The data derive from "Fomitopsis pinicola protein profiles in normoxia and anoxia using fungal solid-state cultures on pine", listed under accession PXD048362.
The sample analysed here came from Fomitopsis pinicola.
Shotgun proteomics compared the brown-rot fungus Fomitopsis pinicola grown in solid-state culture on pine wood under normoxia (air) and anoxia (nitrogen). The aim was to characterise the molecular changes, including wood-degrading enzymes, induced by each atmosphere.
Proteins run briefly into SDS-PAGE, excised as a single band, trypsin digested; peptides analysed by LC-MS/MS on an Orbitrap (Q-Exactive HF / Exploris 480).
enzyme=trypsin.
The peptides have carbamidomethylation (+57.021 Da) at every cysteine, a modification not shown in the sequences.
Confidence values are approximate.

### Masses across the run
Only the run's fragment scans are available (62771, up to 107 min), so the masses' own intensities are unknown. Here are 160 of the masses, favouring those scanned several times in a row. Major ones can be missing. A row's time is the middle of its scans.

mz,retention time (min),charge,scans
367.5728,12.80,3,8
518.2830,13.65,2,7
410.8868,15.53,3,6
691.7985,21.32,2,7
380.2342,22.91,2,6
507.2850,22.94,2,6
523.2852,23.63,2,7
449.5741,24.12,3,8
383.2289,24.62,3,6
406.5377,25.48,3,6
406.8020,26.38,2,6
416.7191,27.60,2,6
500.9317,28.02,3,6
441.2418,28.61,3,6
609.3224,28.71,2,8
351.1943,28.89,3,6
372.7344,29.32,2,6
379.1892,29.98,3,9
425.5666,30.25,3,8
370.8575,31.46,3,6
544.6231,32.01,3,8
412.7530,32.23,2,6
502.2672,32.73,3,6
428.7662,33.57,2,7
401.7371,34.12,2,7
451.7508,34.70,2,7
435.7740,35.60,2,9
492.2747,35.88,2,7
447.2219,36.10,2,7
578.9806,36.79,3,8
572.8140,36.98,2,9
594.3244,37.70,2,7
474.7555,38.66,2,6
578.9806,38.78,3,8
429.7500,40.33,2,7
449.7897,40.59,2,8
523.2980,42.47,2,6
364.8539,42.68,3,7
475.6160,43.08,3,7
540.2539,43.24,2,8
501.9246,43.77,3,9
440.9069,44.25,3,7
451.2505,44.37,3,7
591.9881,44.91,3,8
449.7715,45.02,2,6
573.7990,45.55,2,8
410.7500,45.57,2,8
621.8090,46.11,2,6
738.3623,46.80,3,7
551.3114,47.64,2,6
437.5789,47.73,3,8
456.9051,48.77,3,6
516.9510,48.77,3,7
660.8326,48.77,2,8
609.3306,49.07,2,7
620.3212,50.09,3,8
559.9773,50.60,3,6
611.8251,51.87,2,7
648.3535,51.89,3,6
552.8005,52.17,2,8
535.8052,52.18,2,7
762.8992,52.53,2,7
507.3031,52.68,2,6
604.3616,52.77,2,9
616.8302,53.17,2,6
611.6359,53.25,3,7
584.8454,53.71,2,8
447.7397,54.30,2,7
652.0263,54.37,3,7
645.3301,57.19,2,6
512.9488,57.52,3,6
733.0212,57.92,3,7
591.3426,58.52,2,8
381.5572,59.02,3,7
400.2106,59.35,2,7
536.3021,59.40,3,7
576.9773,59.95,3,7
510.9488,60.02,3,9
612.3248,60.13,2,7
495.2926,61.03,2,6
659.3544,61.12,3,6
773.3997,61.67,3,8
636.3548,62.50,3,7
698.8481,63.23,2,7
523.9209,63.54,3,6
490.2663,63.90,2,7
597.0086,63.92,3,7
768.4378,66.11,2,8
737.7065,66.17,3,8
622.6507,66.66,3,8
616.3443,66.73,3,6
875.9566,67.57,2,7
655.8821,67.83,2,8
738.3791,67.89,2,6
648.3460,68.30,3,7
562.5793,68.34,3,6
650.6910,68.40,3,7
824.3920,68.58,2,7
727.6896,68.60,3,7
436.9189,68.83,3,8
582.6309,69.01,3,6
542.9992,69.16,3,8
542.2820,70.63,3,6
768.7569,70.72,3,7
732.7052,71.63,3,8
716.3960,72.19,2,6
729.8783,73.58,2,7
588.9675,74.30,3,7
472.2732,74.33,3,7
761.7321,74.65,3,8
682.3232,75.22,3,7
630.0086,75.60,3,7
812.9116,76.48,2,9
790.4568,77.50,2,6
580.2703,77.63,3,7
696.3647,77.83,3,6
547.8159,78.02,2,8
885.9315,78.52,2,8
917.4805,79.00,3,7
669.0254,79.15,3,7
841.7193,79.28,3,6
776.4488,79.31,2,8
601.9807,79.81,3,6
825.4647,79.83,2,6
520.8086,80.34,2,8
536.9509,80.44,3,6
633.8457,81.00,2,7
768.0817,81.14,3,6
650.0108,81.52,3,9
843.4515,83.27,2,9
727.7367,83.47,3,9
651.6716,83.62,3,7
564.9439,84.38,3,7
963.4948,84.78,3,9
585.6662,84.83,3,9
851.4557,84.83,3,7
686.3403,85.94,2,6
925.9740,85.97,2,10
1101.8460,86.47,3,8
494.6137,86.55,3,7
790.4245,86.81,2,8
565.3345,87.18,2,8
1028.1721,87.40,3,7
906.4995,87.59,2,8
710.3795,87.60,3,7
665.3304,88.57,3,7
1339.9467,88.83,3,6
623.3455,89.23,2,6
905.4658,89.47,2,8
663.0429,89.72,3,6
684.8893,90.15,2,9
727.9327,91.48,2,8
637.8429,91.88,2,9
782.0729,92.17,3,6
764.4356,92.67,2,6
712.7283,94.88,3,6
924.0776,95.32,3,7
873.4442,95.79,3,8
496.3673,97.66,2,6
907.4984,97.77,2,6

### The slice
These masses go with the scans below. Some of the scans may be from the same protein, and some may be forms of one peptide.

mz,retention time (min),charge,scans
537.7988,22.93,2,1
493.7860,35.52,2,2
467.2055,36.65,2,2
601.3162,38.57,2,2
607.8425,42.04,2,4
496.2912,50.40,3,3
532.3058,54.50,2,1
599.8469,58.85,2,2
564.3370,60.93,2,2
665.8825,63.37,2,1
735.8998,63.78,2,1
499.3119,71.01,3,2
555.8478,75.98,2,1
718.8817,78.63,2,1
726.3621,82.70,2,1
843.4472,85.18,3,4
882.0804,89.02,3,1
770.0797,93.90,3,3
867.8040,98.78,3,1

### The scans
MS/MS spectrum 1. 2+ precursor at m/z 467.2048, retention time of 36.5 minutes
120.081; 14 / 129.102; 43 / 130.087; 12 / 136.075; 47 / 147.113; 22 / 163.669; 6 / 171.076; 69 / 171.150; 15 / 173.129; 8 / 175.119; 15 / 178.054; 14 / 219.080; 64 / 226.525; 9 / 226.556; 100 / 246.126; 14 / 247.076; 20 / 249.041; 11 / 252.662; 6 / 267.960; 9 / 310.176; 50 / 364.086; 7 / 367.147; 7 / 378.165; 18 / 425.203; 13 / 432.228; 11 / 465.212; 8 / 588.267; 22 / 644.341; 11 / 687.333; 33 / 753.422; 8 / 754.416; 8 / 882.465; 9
Potential peptides:
* DMVYDYK (0.99)
Source protein: Amidohydrolase-related domain-containing protein (FOMPIDRAFT_1062698, S8DWF2, Fomitopsis schrenkii)
Fragment annotation: y1-H2O+ at 129.102, y1-NH3+ at 130.087, Y immonium at 136.075, y1+ at 147.113, a2+ at 219.080, b2+ at 247.076, y2+ at 310.176, int VYD at 378.165, y3+ at 425.203, y4+ at 588.267, y5+ at 687.333

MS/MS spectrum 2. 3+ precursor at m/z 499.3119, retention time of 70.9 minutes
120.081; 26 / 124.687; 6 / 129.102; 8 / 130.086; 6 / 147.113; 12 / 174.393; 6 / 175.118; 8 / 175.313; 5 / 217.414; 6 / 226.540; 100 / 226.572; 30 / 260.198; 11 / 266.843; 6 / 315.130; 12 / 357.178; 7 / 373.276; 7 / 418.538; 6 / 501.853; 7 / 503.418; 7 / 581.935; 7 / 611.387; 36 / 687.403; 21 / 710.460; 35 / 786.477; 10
Potential peptides:
* IVRIEVVAQDILK (0.99)
Source protein: Amidohydrolase-related domain-containing protein (FOMPIDRAFT_1062698, S8DWF2, Fomitopsis schrenkii)
Fragment annotation: y1-H2O+ at 129.102, y1-NH3+ at 130.086, y1+ at 147.113, y2+ at 260.198, int AQD at 315.130, int QDI at 357.178, y3+ at 373.276, b5+ at 611.387, y6+ at 687.403, b6+ at 710.460, y7+ at 786.477

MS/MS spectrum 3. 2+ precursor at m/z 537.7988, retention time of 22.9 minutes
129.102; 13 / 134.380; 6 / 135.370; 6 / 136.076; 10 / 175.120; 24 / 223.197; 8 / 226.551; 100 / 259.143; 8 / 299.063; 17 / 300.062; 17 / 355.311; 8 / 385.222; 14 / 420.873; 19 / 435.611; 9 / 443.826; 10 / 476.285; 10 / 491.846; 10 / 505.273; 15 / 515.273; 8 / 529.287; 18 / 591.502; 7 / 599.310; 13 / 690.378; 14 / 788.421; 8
Potential peptides:
* RLDVDVTTR (0.90)
Source protein: Formin binding protein (FOMPIDRAFT_1169587, S8DTJ1, Fomitopsis schrenkii)
Fragment annotation: y1+ at 175.120, y2-NH3+ at 259.143, b3+ at 385.222, y4+ at 476.285, precursor-NH3++ at 529.287, b5+ at 599.310, y6+ at 690.378

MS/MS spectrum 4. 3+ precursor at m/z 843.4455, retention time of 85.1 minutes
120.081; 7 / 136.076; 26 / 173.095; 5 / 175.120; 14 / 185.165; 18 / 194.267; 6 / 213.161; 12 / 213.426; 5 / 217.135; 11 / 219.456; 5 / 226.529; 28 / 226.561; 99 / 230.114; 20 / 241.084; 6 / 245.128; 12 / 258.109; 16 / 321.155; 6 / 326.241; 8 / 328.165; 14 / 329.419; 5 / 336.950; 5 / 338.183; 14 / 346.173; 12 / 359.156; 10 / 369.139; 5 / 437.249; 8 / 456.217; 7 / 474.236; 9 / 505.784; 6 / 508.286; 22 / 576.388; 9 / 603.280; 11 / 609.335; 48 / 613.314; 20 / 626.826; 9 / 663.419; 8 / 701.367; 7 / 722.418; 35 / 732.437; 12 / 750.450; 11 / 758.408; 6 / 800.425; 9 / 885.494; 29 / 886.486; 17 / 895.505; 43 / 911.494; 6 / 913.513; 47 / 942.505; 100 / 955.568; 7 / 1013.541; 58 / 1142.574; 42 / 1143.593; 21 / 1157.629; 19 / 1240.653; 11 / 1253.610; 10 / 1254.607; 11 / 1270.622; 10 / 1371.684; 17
Potential peptides:
* IVLLHSSYPFTQEAGYLTAVYR (0.99)
Source protein: Amidohydrolase-related domain-containing protein (FOMPIDRAFT_1062698, S8DWF2, Fomitopsis schrenkii)
Fragment annotation: F immonium at 120.081, Y immonium at 136.076, y1+ at 175.120, a2+ at 185.165, b2+ at 213.161, int PF-CO at 217.135, int TQ at 230.114, int PF at 245.128, int QE at 258.109, y2-NH3+ at 321.155, b3+ at 326.241, int PFT-H2O at 328.165, y2+ at 338.183, int PFT at 346.173, int TQE at 359.156, y3+ at 437.249, int PFTQ at 474.236, b9++ at 505.784, y4+ at 508.286, b5+ at 576.388, int PFTQE at 603.280, y5+ at 609.335, y11-H2O++ at 626.826, b6+ at 663.419, y6+ at 722.418, b7-H2O+ at 732.437, b7+ at 750.450, b13++ at 758.408, y7+ at 885.494, b8-H2O+ at 895.505, b8+ at 913.513, y8+ at 942.505, y9+ at 1013.541, y10+ at 1142.574, b10+ at 1157.629, b11-H2O+ at 1240.653, y11-NH3+ at 1253.610, y11-NH3+ isotope at 1254.607, y11+ at 1270.622, y12+ at 1371.684

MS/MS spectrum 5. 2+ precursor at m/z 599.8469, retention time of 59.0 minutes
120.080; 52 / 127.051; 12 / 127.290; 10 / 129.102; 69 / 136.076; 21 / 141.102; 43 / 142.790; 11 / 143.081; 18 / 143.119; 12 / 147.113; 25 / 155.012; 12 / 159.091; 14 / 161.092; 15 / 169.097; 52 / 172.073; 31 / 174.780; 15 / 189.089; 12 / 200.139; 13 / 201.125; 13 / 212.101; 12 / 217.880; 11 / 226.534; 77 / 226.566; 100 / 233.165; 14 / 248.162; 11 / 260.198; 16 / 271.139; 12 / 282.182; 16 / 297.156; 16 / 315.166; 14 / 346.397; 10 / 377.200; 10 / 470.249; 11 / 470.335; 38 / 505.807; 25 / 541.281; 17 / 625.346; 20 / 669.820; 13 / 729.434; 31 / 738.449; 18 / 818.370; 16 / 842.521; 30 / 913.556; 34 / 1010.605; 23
Potential peptides:
* STPALMQPIIK (0.99)
Source protein: Amidohydrolase-related domain-containing protein (FOMPIDRAFT_1062698, S8DWF2, Fomitopsis schrenkii)
Fragment annotation: y1-H2O+ at 129.102, y1+ at 147.113, a2+ at 161.092, b2+ at 189.089, y2+ at 260.198, int PAL at 282.182, y4+ at 470.335, y9++ at 505.807, int PALMQ at 541.281, y6+ at 729.434, y7+ at 842.521, y8+ at 913.556, y9+ at 1010.605

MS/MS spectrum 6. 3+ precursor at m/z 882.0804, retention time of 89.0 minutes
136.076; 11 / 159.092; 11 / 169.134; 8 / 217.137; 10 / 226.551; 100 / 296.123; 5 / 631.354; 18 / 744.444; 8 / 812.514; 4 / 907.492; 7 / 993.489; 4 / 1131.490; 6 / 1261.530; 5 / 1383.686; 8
Potential peptides:
* IMWSTDGHFWPESYYLGTVQAR (0.60)
Source protein: Amidohydrolase-related domain-containing protein (FOMPIDRAFT_1062698, S8DWF2, Fomitopsis schrenkii), if the peptide is right
Fragment annotation: Y immonium at 136.076, W immonium at 159.092, a2+ at 217.137, y6+ at 631.354, y7+ at 744.444, y8+ at 907.492, b10+ at 1261.530, y12+ at 1383.686

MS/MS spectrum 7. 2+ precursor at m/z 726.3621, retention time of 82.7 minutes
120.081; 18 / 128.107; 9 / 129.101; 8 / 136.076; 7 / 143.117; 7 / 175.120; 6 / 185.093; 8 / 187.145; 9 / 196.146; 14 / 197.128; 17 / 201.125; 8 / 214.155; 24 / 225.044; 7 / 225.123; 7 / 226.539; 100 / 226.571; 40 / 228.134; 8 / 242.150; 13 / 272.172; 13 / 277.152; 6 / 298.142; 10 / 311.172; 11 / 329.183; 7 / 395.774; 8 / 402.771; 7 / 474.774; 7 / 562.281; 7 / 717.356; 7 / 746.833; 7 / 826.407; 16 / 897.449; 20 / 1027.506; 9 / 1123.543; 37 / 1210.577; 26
Potential peptides:
* QLSPEAFEEVFR (0.90)
Source protein: Formin binding protein (FOMPIDRAFT_1169587, S8DTJ1, Fomitopsis schrenkii)
Fragment annotation: F immonium at 120.081, y1+ at 175.120, a2+ at 214.155, b2-NH3+ at 225.123, b2+ at 242.150, int PEA at 298.142, b3-H2O+ at 311.172, b3+ at 329.183, y9++ at 562.281, precursor-H2O++ at 717.356, y6+ at 826.407, y7+ at 897.449, y9+ at 1123.543, y10+ at 1210.577

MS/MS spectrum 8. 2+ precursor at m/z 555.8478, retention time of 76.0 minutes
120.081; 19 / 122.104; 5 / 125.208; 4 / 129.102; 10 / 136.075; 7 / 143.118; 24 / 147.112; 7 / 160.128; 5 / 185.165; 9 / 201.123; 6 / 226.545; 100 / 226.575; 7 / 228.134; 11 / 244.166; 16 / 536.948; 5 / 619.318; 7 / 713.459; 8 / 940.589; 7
Potential peptides:
* GLGAVLSGIVPK (0.90)
Source protein: Mitochondrial carrier (FOMPIDRAFT_1059226, S8ECT7, Fomitopsis schrenkii)
Fragment annotation: y1-H2O+ at 129.102, a2+ at 143.118, y1+ at 147.112, b3+ at 228.134, y2+ at 244.166, y7+ at 713.459, y10+ at 940.589

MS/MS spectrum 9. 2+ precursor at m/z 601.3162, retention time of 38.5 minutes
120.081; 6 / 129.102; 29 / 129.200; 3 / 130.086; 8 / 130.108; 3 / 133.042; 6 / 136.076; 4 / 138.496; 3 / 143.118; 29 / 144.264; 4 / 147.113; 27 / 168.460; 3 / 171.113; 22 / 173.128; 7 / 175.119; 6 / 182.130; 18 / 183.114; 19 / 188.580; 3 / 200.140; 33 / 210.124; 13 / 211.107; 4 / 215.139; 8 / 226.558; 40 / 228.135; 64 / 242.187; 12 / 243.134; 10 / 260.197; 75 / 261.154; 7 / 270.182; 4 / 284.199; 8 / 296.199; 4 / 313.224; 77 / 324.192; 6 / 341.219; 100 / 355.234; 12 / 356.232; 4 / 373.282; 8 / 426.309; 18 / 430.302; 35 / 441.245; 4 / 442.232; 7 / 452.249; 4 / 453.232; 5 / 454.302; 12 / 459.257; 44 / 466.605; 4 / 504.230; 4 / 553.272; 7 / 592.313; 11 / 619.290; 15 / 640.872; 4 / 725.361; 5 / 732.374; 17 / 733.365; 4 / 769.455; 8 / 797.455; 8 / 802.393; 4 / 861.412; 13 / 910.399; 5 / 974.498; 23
Potential peptides:
* QVLELCPTNK (0.99)
Source protein: Amidohydrolase-related domain-containing protein (FOMPIDRAFT_1062698, S8DWF2, Fomitopsis schrenkii)
Fragment annotation: y1-H2O+ at 129.102, y1-NH3+ at 130.086, C(cam) immonium at 133.042, y1+ at 147.113, a2+ at 200.140, b2-H2O+ at 210.124, b2-NH3+ at 211.107, int LE-CO at 215.139, b2+ at 228.135, int LE at 243.134, y2+ at 261.154, a3+ at 313.224, b3-NH3+ at 324.192, b3+ at 341.219, y4-H2O+ at 441.245, y4-NH3+ at 442.232, b4-H2O+ at 452.249, b4-NH3+ at 453.232, y4+ at 459.257, precursor-H2O++ at 592.313, y5+ at 619.290, b6-H2O+ at 725.361, y6+ at 732.374, y7+ at 861.412, y8+ at 974.498

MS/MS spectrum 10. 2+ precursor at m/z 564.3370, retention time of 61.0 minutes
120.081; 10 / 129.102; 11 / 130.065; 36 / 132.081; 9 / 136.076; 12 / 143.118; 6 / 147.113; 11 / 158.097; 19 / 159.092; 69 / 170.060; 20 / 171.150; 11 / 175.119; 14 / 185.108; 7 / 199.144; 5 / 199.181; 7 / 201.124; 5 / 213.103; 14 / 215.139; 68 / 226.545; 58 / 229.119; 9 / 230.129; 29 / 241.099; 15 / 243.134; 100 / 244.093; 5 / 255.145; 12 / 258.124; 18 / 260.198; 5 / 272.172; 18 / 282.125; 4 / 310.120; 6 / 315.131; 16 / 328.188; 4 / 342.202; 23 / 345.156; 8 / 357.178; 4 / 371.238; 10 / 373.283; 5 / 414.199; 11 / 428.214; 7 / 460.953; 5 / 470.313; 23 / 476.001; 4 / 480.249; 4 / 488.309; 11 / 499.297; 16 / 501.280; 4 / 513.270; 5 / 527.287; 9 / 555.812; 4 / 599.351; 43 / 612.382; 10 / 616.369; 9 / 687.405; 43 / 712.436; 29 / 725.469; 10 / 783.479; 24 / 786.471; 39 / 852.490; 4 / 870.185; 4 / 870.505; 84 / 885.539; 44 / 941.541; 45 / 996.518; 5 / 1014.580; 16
Against scan 2, this peptide measures about 368.25 Da lighter. The peaks in common include that scan's y1+, y2+, y3+, y6+ and y7+. Moved by the same mass: scan 2's b5+ to 243.134 (b2+ here), b6+ to 342.202 (b3+ here).
Potential peptides:
* IEVVAQDILK (0.99)
Source protein: Amidohydrolase-related domain-containing protein (FOMPIDRAFT_1062698, S8DWF2, Fomitopsis schrenkii)
Fragment annotation: y1-H2O+ at 129.102, y1+ at 147.113, a2+ at 215.139, b2+ at 243.134, y2+ at 260.198, int AQD at 315.131, int EVV at 328.188, b3+ at 342.202, int QDI at 357.178, y3+ at 373.283, int VAQD at 414.199, int AQDI at 428.214, y4+ at 488.309, y5+ at 616.369, y6+ at 687.405, y7+ at 786.471, y8+ at 885.539, y9+ at 1014.580

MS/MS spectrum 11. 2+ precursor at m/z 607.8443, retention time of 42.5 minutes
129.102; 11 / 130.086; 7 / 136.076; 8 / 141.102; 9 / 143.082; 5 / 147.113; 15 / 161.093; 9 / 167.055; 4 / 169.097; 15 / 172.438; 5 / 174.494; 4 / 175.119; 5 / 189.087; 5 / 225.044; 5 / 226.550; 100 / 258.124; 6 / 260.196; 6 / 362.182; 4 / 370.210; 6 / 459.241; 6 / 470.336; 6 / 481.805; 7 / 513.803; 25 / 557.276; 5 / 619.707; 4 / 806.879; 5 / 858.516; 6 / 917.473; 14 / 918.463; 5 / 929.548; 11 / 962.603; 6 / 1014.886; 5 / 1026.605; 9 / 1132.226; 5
Compared with scan 5, this peptide measures about 15.99 Da heavier. The peaks in common include that scan's b2+, y1+, y2+ and y4+. Shifted by that mass, divided by the ion's charge: scan 5's y7+ to 858.516, y8+ to 929.548, y9+ to 1026.605, y9++ to 513.803.
Potential peptides:
* STPALM[+15.9949]QPIIK (0.99)
Source protein: Amidohydrolase-related domain-containing protein (FOMPIDRAFT_1062698, S8DWF2, Fomitopsis schrenkii)
Fragment annotation: y1-H2O+ at 129.102, y1-NH3+ at 130.086, y1+ at 147.113, a2+ at 161.093, b2+ at 189.087, y2+ at 260.196, y4+ at 470.336, y9-CH4SO++ at 481.805, y9++ at 513.803, int PALM[+15.9949]Q at 557.276, y7+ at 858.516, y8+ at 929.548, y9-CH4SO+ at 962.603, y9+ at 1026.605

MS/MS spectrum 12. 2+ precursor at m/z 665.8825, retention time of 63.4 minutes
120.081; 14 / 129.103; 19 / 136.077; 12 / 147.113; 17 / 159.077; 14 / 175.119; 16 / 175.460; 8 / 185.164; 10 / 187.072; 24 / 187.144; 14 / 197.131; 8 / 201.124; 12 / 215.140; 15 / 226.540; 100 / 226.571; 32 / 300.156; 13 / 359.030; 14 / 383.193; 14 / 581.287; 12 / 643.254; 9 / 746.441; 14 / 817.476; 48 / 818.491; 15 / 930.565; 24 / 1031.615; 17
Potential peptides:
* GELTLAQATSIVK (0.99)
Source protein: Amidohydrolase-related domain-containing protein (FOMPIDRAFT_1062698, S8DWF2, Fomitopsis schrenkii)
Fragment annotation: y1-H2O+ at 129.103, y1+ at 147.113, a2+ at 159.077, b2+ at 187.072, b3+ at 300.156, b4-H2O+ at 383.193, y7+ at 746.441, y8+ at 817.476, y9+ at 930.565, y10+ at 1031.615

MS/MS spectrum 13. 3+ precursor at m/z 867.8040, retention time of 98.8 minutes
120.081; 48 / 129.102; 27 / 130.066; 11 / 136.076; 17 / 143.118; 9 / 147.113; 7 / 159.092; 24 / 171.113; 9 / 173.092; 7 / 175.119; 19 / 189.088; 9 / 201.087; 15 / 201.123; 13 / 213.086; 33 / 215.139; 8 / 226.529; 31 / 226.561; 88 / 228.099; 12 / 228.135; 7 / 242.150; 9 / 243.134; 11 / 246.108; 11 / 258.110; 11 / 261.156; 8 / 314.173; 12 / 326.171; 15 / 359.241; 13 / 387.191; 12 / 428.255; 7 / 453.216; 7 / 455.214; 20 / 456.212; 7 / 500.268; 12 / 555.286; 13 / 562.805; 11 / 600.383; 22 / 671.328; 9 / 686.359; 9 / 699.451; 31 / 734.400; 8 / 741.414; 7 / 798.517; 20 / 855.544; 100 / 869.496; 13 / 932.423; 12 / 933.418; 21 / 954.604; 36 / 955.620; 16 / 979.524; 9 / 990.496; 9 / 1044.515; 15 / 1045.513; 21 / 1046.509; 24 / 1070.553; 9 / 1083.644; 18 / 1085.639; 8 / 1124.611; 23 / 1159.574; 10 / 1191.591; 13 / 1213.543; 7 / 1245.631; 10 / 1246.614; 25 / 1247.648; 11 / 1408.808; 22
Potential peptides:
* TGLDISVTQEFPDLEVGVVQLALR selected as M+2 (0.98)
Source protein: Amidohydrolase-related domain-containing protein (FOMPIDRAFT_1062698, S8DWF2, Fomitopsis schrenkii)
Fragment annotation: F immonium at 120.081, y1+ at 175.119, int PDL at 326.171, y3+ at 359.241, b4+ at 387.191, int PDLE at 455.214, b5+ at 500.268, y5+ at 600.383, b7+ at 686.359, y6+ at 699.451, y7+ at 798.517, y8+ at 855.544, y9+ at 954.604, b10+ at 1044.515, b10+ isotope at 1045.513, b10+ 2nd isotope at 1046.509, y10+ at 1083.644, b11+ at 1191.591, y13+ at 1408.808

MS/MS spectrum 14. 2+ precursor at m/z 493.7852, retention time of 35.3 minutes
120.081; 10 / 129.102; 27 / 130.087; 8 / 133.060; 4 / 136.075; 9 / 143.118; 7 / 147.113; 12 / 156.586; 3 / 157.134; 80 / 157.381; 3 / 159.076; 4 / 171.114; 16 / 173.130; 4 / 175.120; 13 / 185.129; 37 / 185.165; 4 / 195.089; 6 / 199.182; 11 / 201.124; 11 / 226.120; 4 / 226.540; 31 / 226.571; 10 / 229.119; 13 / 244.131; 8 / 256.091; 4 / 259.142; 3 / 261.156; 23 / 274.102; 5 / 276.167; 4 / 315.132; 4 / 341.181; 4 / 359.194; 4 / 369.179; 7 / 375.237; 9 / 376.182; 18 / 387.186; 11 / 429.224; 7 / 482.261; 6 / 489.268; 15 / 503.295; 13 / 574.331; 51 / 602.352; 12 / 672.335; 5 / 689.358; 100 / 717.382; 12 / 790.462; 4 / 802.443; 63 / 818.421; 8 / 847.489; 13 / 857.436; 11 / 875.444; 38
Potential peptides:
* ALIDAQVTR (0.99)
Source protein: Amidohydrolase-related domain-containing protein (FOMPIDRAFT_1062698, S8DWF2, Fomitopsis schrenkii)
Fragment annotation: a2+ at 157.134, int VT-CO at 173.130, y1+ at 175.120, b2+ at 185.129, int VT at 201.124, int ID at 229.119, y2-NH3+ at 259.142, y2+ at 276.167, int DAQ at 315.132, y3+ at 375.237, y4+ at 503.295, y5+ at 574.331, y6-NH3+ at 672.335, y6+ at 689.358, y7+ at 802.443
Probably co-isolated: IGTDIIDNK (2+, m/z 494.77): y1+ at 147.113, b2+ at 171.114, y2+ at 261.156, y3+ at 376.182, b4+ at 387.186, y4+ at 489.268, y5+ at 602.352, y6+ at 717.382, y7+ at 818.421, y8+ at 875.444

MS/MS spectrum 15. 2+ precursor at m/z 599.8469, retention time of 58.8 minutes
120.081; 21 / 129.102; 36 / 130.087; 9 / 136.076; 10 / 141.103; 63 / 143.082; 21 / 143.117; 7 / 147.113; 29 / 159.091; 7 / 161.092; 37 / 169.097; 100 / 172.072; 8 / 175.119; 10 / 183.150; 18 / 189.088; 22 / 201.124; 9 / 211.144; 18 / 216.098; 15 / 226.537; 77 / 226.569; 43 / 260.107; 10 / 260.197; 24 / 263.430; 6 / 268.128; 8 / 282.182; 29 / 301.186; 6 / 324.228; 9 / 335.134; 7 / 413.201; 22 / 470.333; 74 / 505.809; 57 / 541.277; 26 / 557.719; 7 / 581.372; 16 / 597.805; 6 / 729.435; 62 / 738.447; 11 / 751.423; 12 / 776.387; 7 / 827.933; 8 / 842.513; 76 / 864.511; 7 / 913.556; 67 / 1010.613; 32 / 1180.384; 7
The same precursor as scan 5 and at about the same time. Recurring here: that scan's y1+, y2+, y4+, y6+, y7+, y8+, y9+ and y9++.
Potential peptides:
* STPALMQPIIK (0.99)
Source protein: Amidohydrolase-related domain-containing protein (FOMPIDRAFT_1062698, S8DWF2, Fomitopsis schrenkii)
Fragment annotation: y1-H2O+ at 129.102, y1-NH3+ at 130.087, int PA-CO at 141.103, y1+ at 147.113, a2+ at 161.092, int PA at 169.097, int PI-CO at 183.150, b2+ at 189.088, int PI at 211.144, int MQ at 260.107, y2+ at 260.197, b3-H2O+ at 268.128, int PAL at 282.182, int PII at 324.228, y4+ at 470.333, y9++ at 505.809, y5-NH3+ at 581.372, y6+ at 729.435, y7+ at 842.513, y8+ at 913.556, y9+ at 1010.613

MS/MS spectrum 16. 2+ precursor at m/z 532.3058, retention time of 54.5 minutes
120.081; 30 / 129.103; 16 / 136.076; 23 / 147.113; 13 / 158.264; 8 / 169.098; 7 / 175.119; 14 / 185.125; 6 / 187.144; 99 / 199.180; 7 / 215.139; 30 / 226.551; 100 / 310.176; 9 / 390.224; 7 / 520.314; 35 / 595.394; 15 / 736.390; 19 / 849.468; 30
Potential peptides:
* TIITDPLYK (0.99)
Source protein: Formin binding protein (FOMPIDRAFT_1169587, S8DTJ1, Fomitopsis schrenkii)
Fragment annotation: y1-H2O+ at 129.103, Y immonium at 136.076, y1+ at 147.113, a2+ at 187.144, b2+ at 215.139, y2+ at 310.176, y4+ at 520.314, y6+ at 736.390, y7+ at 849.468

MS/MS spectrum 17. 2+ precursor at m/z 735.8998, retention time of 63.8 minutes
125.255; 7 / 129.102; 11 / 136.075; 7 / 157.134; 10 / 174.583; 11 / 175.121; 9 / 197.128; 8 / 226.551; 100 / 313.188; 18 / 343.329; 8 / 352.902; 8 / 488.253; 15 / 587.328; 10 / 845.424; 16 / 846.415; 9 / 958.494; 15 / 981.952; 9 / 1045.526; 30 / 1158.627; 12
Potential peptides:
* AIQLSLEEVGAAGGR (0.99)
Source protein: Vacuolar protein sorting-associated protein 27 (DAEQUDRAFT_670742, A0A165PZM1, Daedalea quercina)
Fragment annotation: a2+ at 157.134, y1+ at 175.121, b3+ at 313.188, y6+ at 488.253, y7+ at 587.328, y9+ at 845.424, y10+ at 958.494, y11+ at 1045.526, y12+ at 1158.627

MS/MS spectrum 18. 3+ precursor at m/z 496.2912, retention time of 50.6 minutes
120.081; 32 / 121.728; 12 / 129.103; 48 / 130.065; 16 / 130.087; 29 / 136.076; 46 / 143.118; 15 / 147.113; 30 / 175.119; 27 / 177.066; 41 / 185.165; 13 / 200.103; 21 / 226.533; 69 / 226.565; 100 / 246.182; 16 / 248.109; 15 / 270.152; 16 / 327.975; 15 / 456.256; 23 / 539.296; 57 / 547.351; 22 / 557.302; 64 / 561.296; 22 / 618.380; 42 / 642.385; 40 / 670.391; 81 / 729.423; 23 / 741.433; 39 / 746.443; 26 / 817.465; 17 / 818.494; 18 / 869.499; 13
Relative to scan 12, the neutral mass is about 156.10 Da heavier. The peaks in common include scan 12's y1+, y7+ and y8+. Shifted by that mass: that scan's b3+ to 456.256 (b4+ here).
Potential peptides:
* RGELTLAQATSIVK (0.99)
Source protein: Amidohydrolase-related domain-containing protein (FOMPIDRAFT_1062698, S8DWF2, Fomitopsis schrenkii)
Fragment annotation: y1-H2O+ at 129.103, y1-NH3+ at 130.087, y1+ at 147.113, int AQ at 200.103, y2+ at 246.182, b5-H2O++ at 270.152, b4+ at 456.256, b5-H2O+ at 539.296, y5+ at 547.351, b5+ at 557.302, y6+ at 618.380, b6+ at 670.391, y7-NH3+ at 729.423, b7+ at 741.433, y7+ at 746.443, y8+ at 817.465, b8+ at 869.499

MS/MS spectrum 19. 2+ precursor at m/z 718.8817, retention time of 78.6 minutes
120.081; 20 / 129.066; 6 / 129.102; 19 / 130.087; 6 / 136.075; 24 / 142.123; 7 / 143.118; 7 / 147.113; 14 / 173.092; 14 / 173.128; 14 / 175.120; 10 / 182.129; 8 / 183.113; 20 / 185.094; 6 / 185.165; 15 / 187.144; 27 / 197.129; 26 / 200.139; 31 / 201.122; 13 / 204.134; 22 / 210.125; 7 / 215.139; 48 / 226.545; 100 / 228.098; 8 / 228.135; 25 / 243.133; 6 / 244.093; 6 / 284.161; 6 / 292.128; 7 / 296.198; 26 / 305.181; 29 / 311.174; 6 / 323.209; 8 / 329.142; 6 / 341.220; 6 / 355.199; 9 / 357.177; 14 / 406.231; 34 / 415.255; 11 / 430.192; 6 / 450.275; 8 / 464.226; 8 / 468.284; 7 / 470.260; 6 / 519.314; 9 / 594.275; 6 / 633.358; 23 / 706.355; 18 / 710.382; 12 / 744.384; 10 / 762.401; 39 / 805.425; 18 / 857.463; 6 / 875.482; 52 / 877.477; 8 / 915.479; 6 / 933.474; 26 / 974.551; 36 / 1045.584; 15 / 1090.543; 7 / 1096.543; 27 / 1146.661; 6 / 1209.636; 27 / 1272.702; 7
Potential peptides:
* QVLYQVLEASMR (0.99)
Source protein: Amidohydrolase-related domain-containing protein (FOMPIDRAFT_1062698, S8DWF2, Fomitopsis schrenkii)
Fragment annotation: Y immonium at 136.075, y1+ at 175.120, a2+ at 200.139, b2-H2O+ at 210.125, b2+ at 228.135, b3-H2O+ at 323.209, b3+ at 341.220, y4+ at 464.226, int QVLE at 470.260, y6+ at 706.355, precursor-NH3++ at 710.382, y7+ at 805.425, y8-H2O+ at 915.479, y8+ at 933.474, y9+ at 1096.543, y10+ at 1209.636

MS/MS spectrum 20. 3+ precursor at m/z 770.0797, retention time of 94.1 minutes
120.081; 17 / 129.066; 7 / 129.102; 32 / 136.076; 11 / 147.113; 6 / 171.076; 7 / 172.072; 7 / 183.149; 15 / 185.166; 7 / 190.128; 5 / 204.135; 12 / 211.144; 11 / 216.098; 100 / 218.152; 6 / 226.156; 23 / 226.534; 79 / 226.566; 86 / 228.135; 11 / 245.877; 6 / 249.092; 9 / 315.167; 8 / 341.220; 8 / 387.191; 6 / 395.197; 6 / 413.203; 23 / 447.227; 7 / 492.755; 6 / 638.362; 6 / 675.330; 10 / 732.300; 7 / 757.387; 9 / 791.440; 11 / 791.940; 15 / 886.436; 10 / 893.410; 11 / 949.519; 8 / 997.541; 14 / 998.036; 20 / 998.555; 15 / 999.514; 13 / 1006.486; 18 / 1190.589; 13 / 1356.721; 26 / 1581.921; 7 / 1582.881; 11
Potential peptides:
* TNVPLSDPKPFLLEFSSFAAK (0.90)
Source protein: L-dopachrome isomerase (FOMPIDRAFT_96354, S8EMF0, Fomitopsis schrenkii)
Fragment annotation: F immonium at 120.081, y1-H2O+ at 129.102, y1+ at 147.113, b2+ at 216.098, y2+ at 218.152, b3+ at 315.167, b4-NH3+ at 395.197, int PLSD at 413.203, y7+ at 757.387, y14++ at 791.440, y14++ isotope at 791.940, y8+ at 886.436, y18++ at 997.541, y18++ isotope at 998.036, y9+ at 999.514, y12+ at 1356.721

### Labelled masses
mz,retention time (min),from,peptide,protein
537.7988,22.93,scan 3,RLDVDVTTR,Formin binding protein (S8DTJ1)
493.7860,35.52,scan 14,ALIDAQVTR,Amidohydrolase-related domain-containing protein (S8DWF2)
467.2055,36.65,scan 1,DMVYDYK,Amidohydrolase-related domain-containing protein (S8DWF2)
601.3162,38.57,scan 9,QVLELCPTNK,Amidohydrolase-related domain-containing protein (S8DWF2)
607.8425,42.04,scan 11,STPALM[+15.9949]QPIIK,Amidohydrolase-related domain-containing protein (S8DWF2)
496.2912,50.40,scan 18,RGELTLAQATSIVK,Amidohydrolase-related domain-containing protein (S8DWF2)
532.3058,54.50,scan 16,TIITDPLYK,Formin binding protein (S8DTJ1)
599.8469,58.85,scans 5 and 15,STPALMQPIIK,Amidohydrolase-related domain-containing protein (S8DWF2)
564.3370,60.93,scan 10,IEVVAQDILK,Amidohydrolase-related domain-containing protein (S8DWF2)
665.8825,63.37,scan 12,GELTLAQATSIVK,Amidohydrolase-related domain-containing protein (S8DWF2)
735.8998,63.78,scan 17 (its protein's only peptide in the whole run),AIQLSLEEVGAAGGR,Vacuolar protein sorting-associated protein 27 (A0A165PZM1) (rests on one peptide)
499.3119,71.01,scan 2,IVRIEVVAQDILK,Amidohydrolase-related domain-containing protein (S8DWF2)
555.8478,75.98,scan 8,GLGAVLSGIVPK,Mitochondrial carrier (S8ECT7)
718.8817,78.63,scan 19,QVLYQVLEASMR,Amidohydrolase-related domain-containing protein (S8DWF2)
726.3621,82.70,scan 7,QLSPEAFEEVFR,Formin binding protein (S8DTJ1)
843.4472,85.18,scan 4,IVLLHSSYPFTQEAGYLTAVYR,Amidohydrolase-related domain-containing protein (S8DWF2)
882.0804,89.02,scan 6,IMWSTDGHFWPESYYLGTVQAR (uncertain),"Amidohydrolase-related domain-containing protein (S8DWF2), if the peptide is right"
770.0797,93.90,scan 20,TNVPLSDPKPFLLEFSSFAAK,L-dopachrome isomerase (S8EMF0)
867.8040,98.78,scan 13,TGLDISVTQEFPDLEVGVVQLALR selected as M+2,Amidohydrolase-related domain-containing protein (S8DWF2)

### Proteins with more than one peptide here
- Scans 1, 2, 4, 5, 9, 10, 11, 12, 13, 14, 15, 18 and 19: 11 peptides of Amidohydrolase-related domain-containing protein (FOMPIDRAFT_1062698, S8DWF2, Fomitopsis schrenkii). These scans cover residues 123-129, 142-163, 203-226, 275-285, 292-313, 337-346 and 369-394 of its 414 residues. Scan 6 may belong here too.
- Scans 3, 7 and 16: 3 peptides of Formin binding protein (FOMPIDRAFT_1169587, S8DTJ1, Fomitopsis schrenkii). These scans cover residues 199-207, 319-327 and 514-525 of its 810 residues.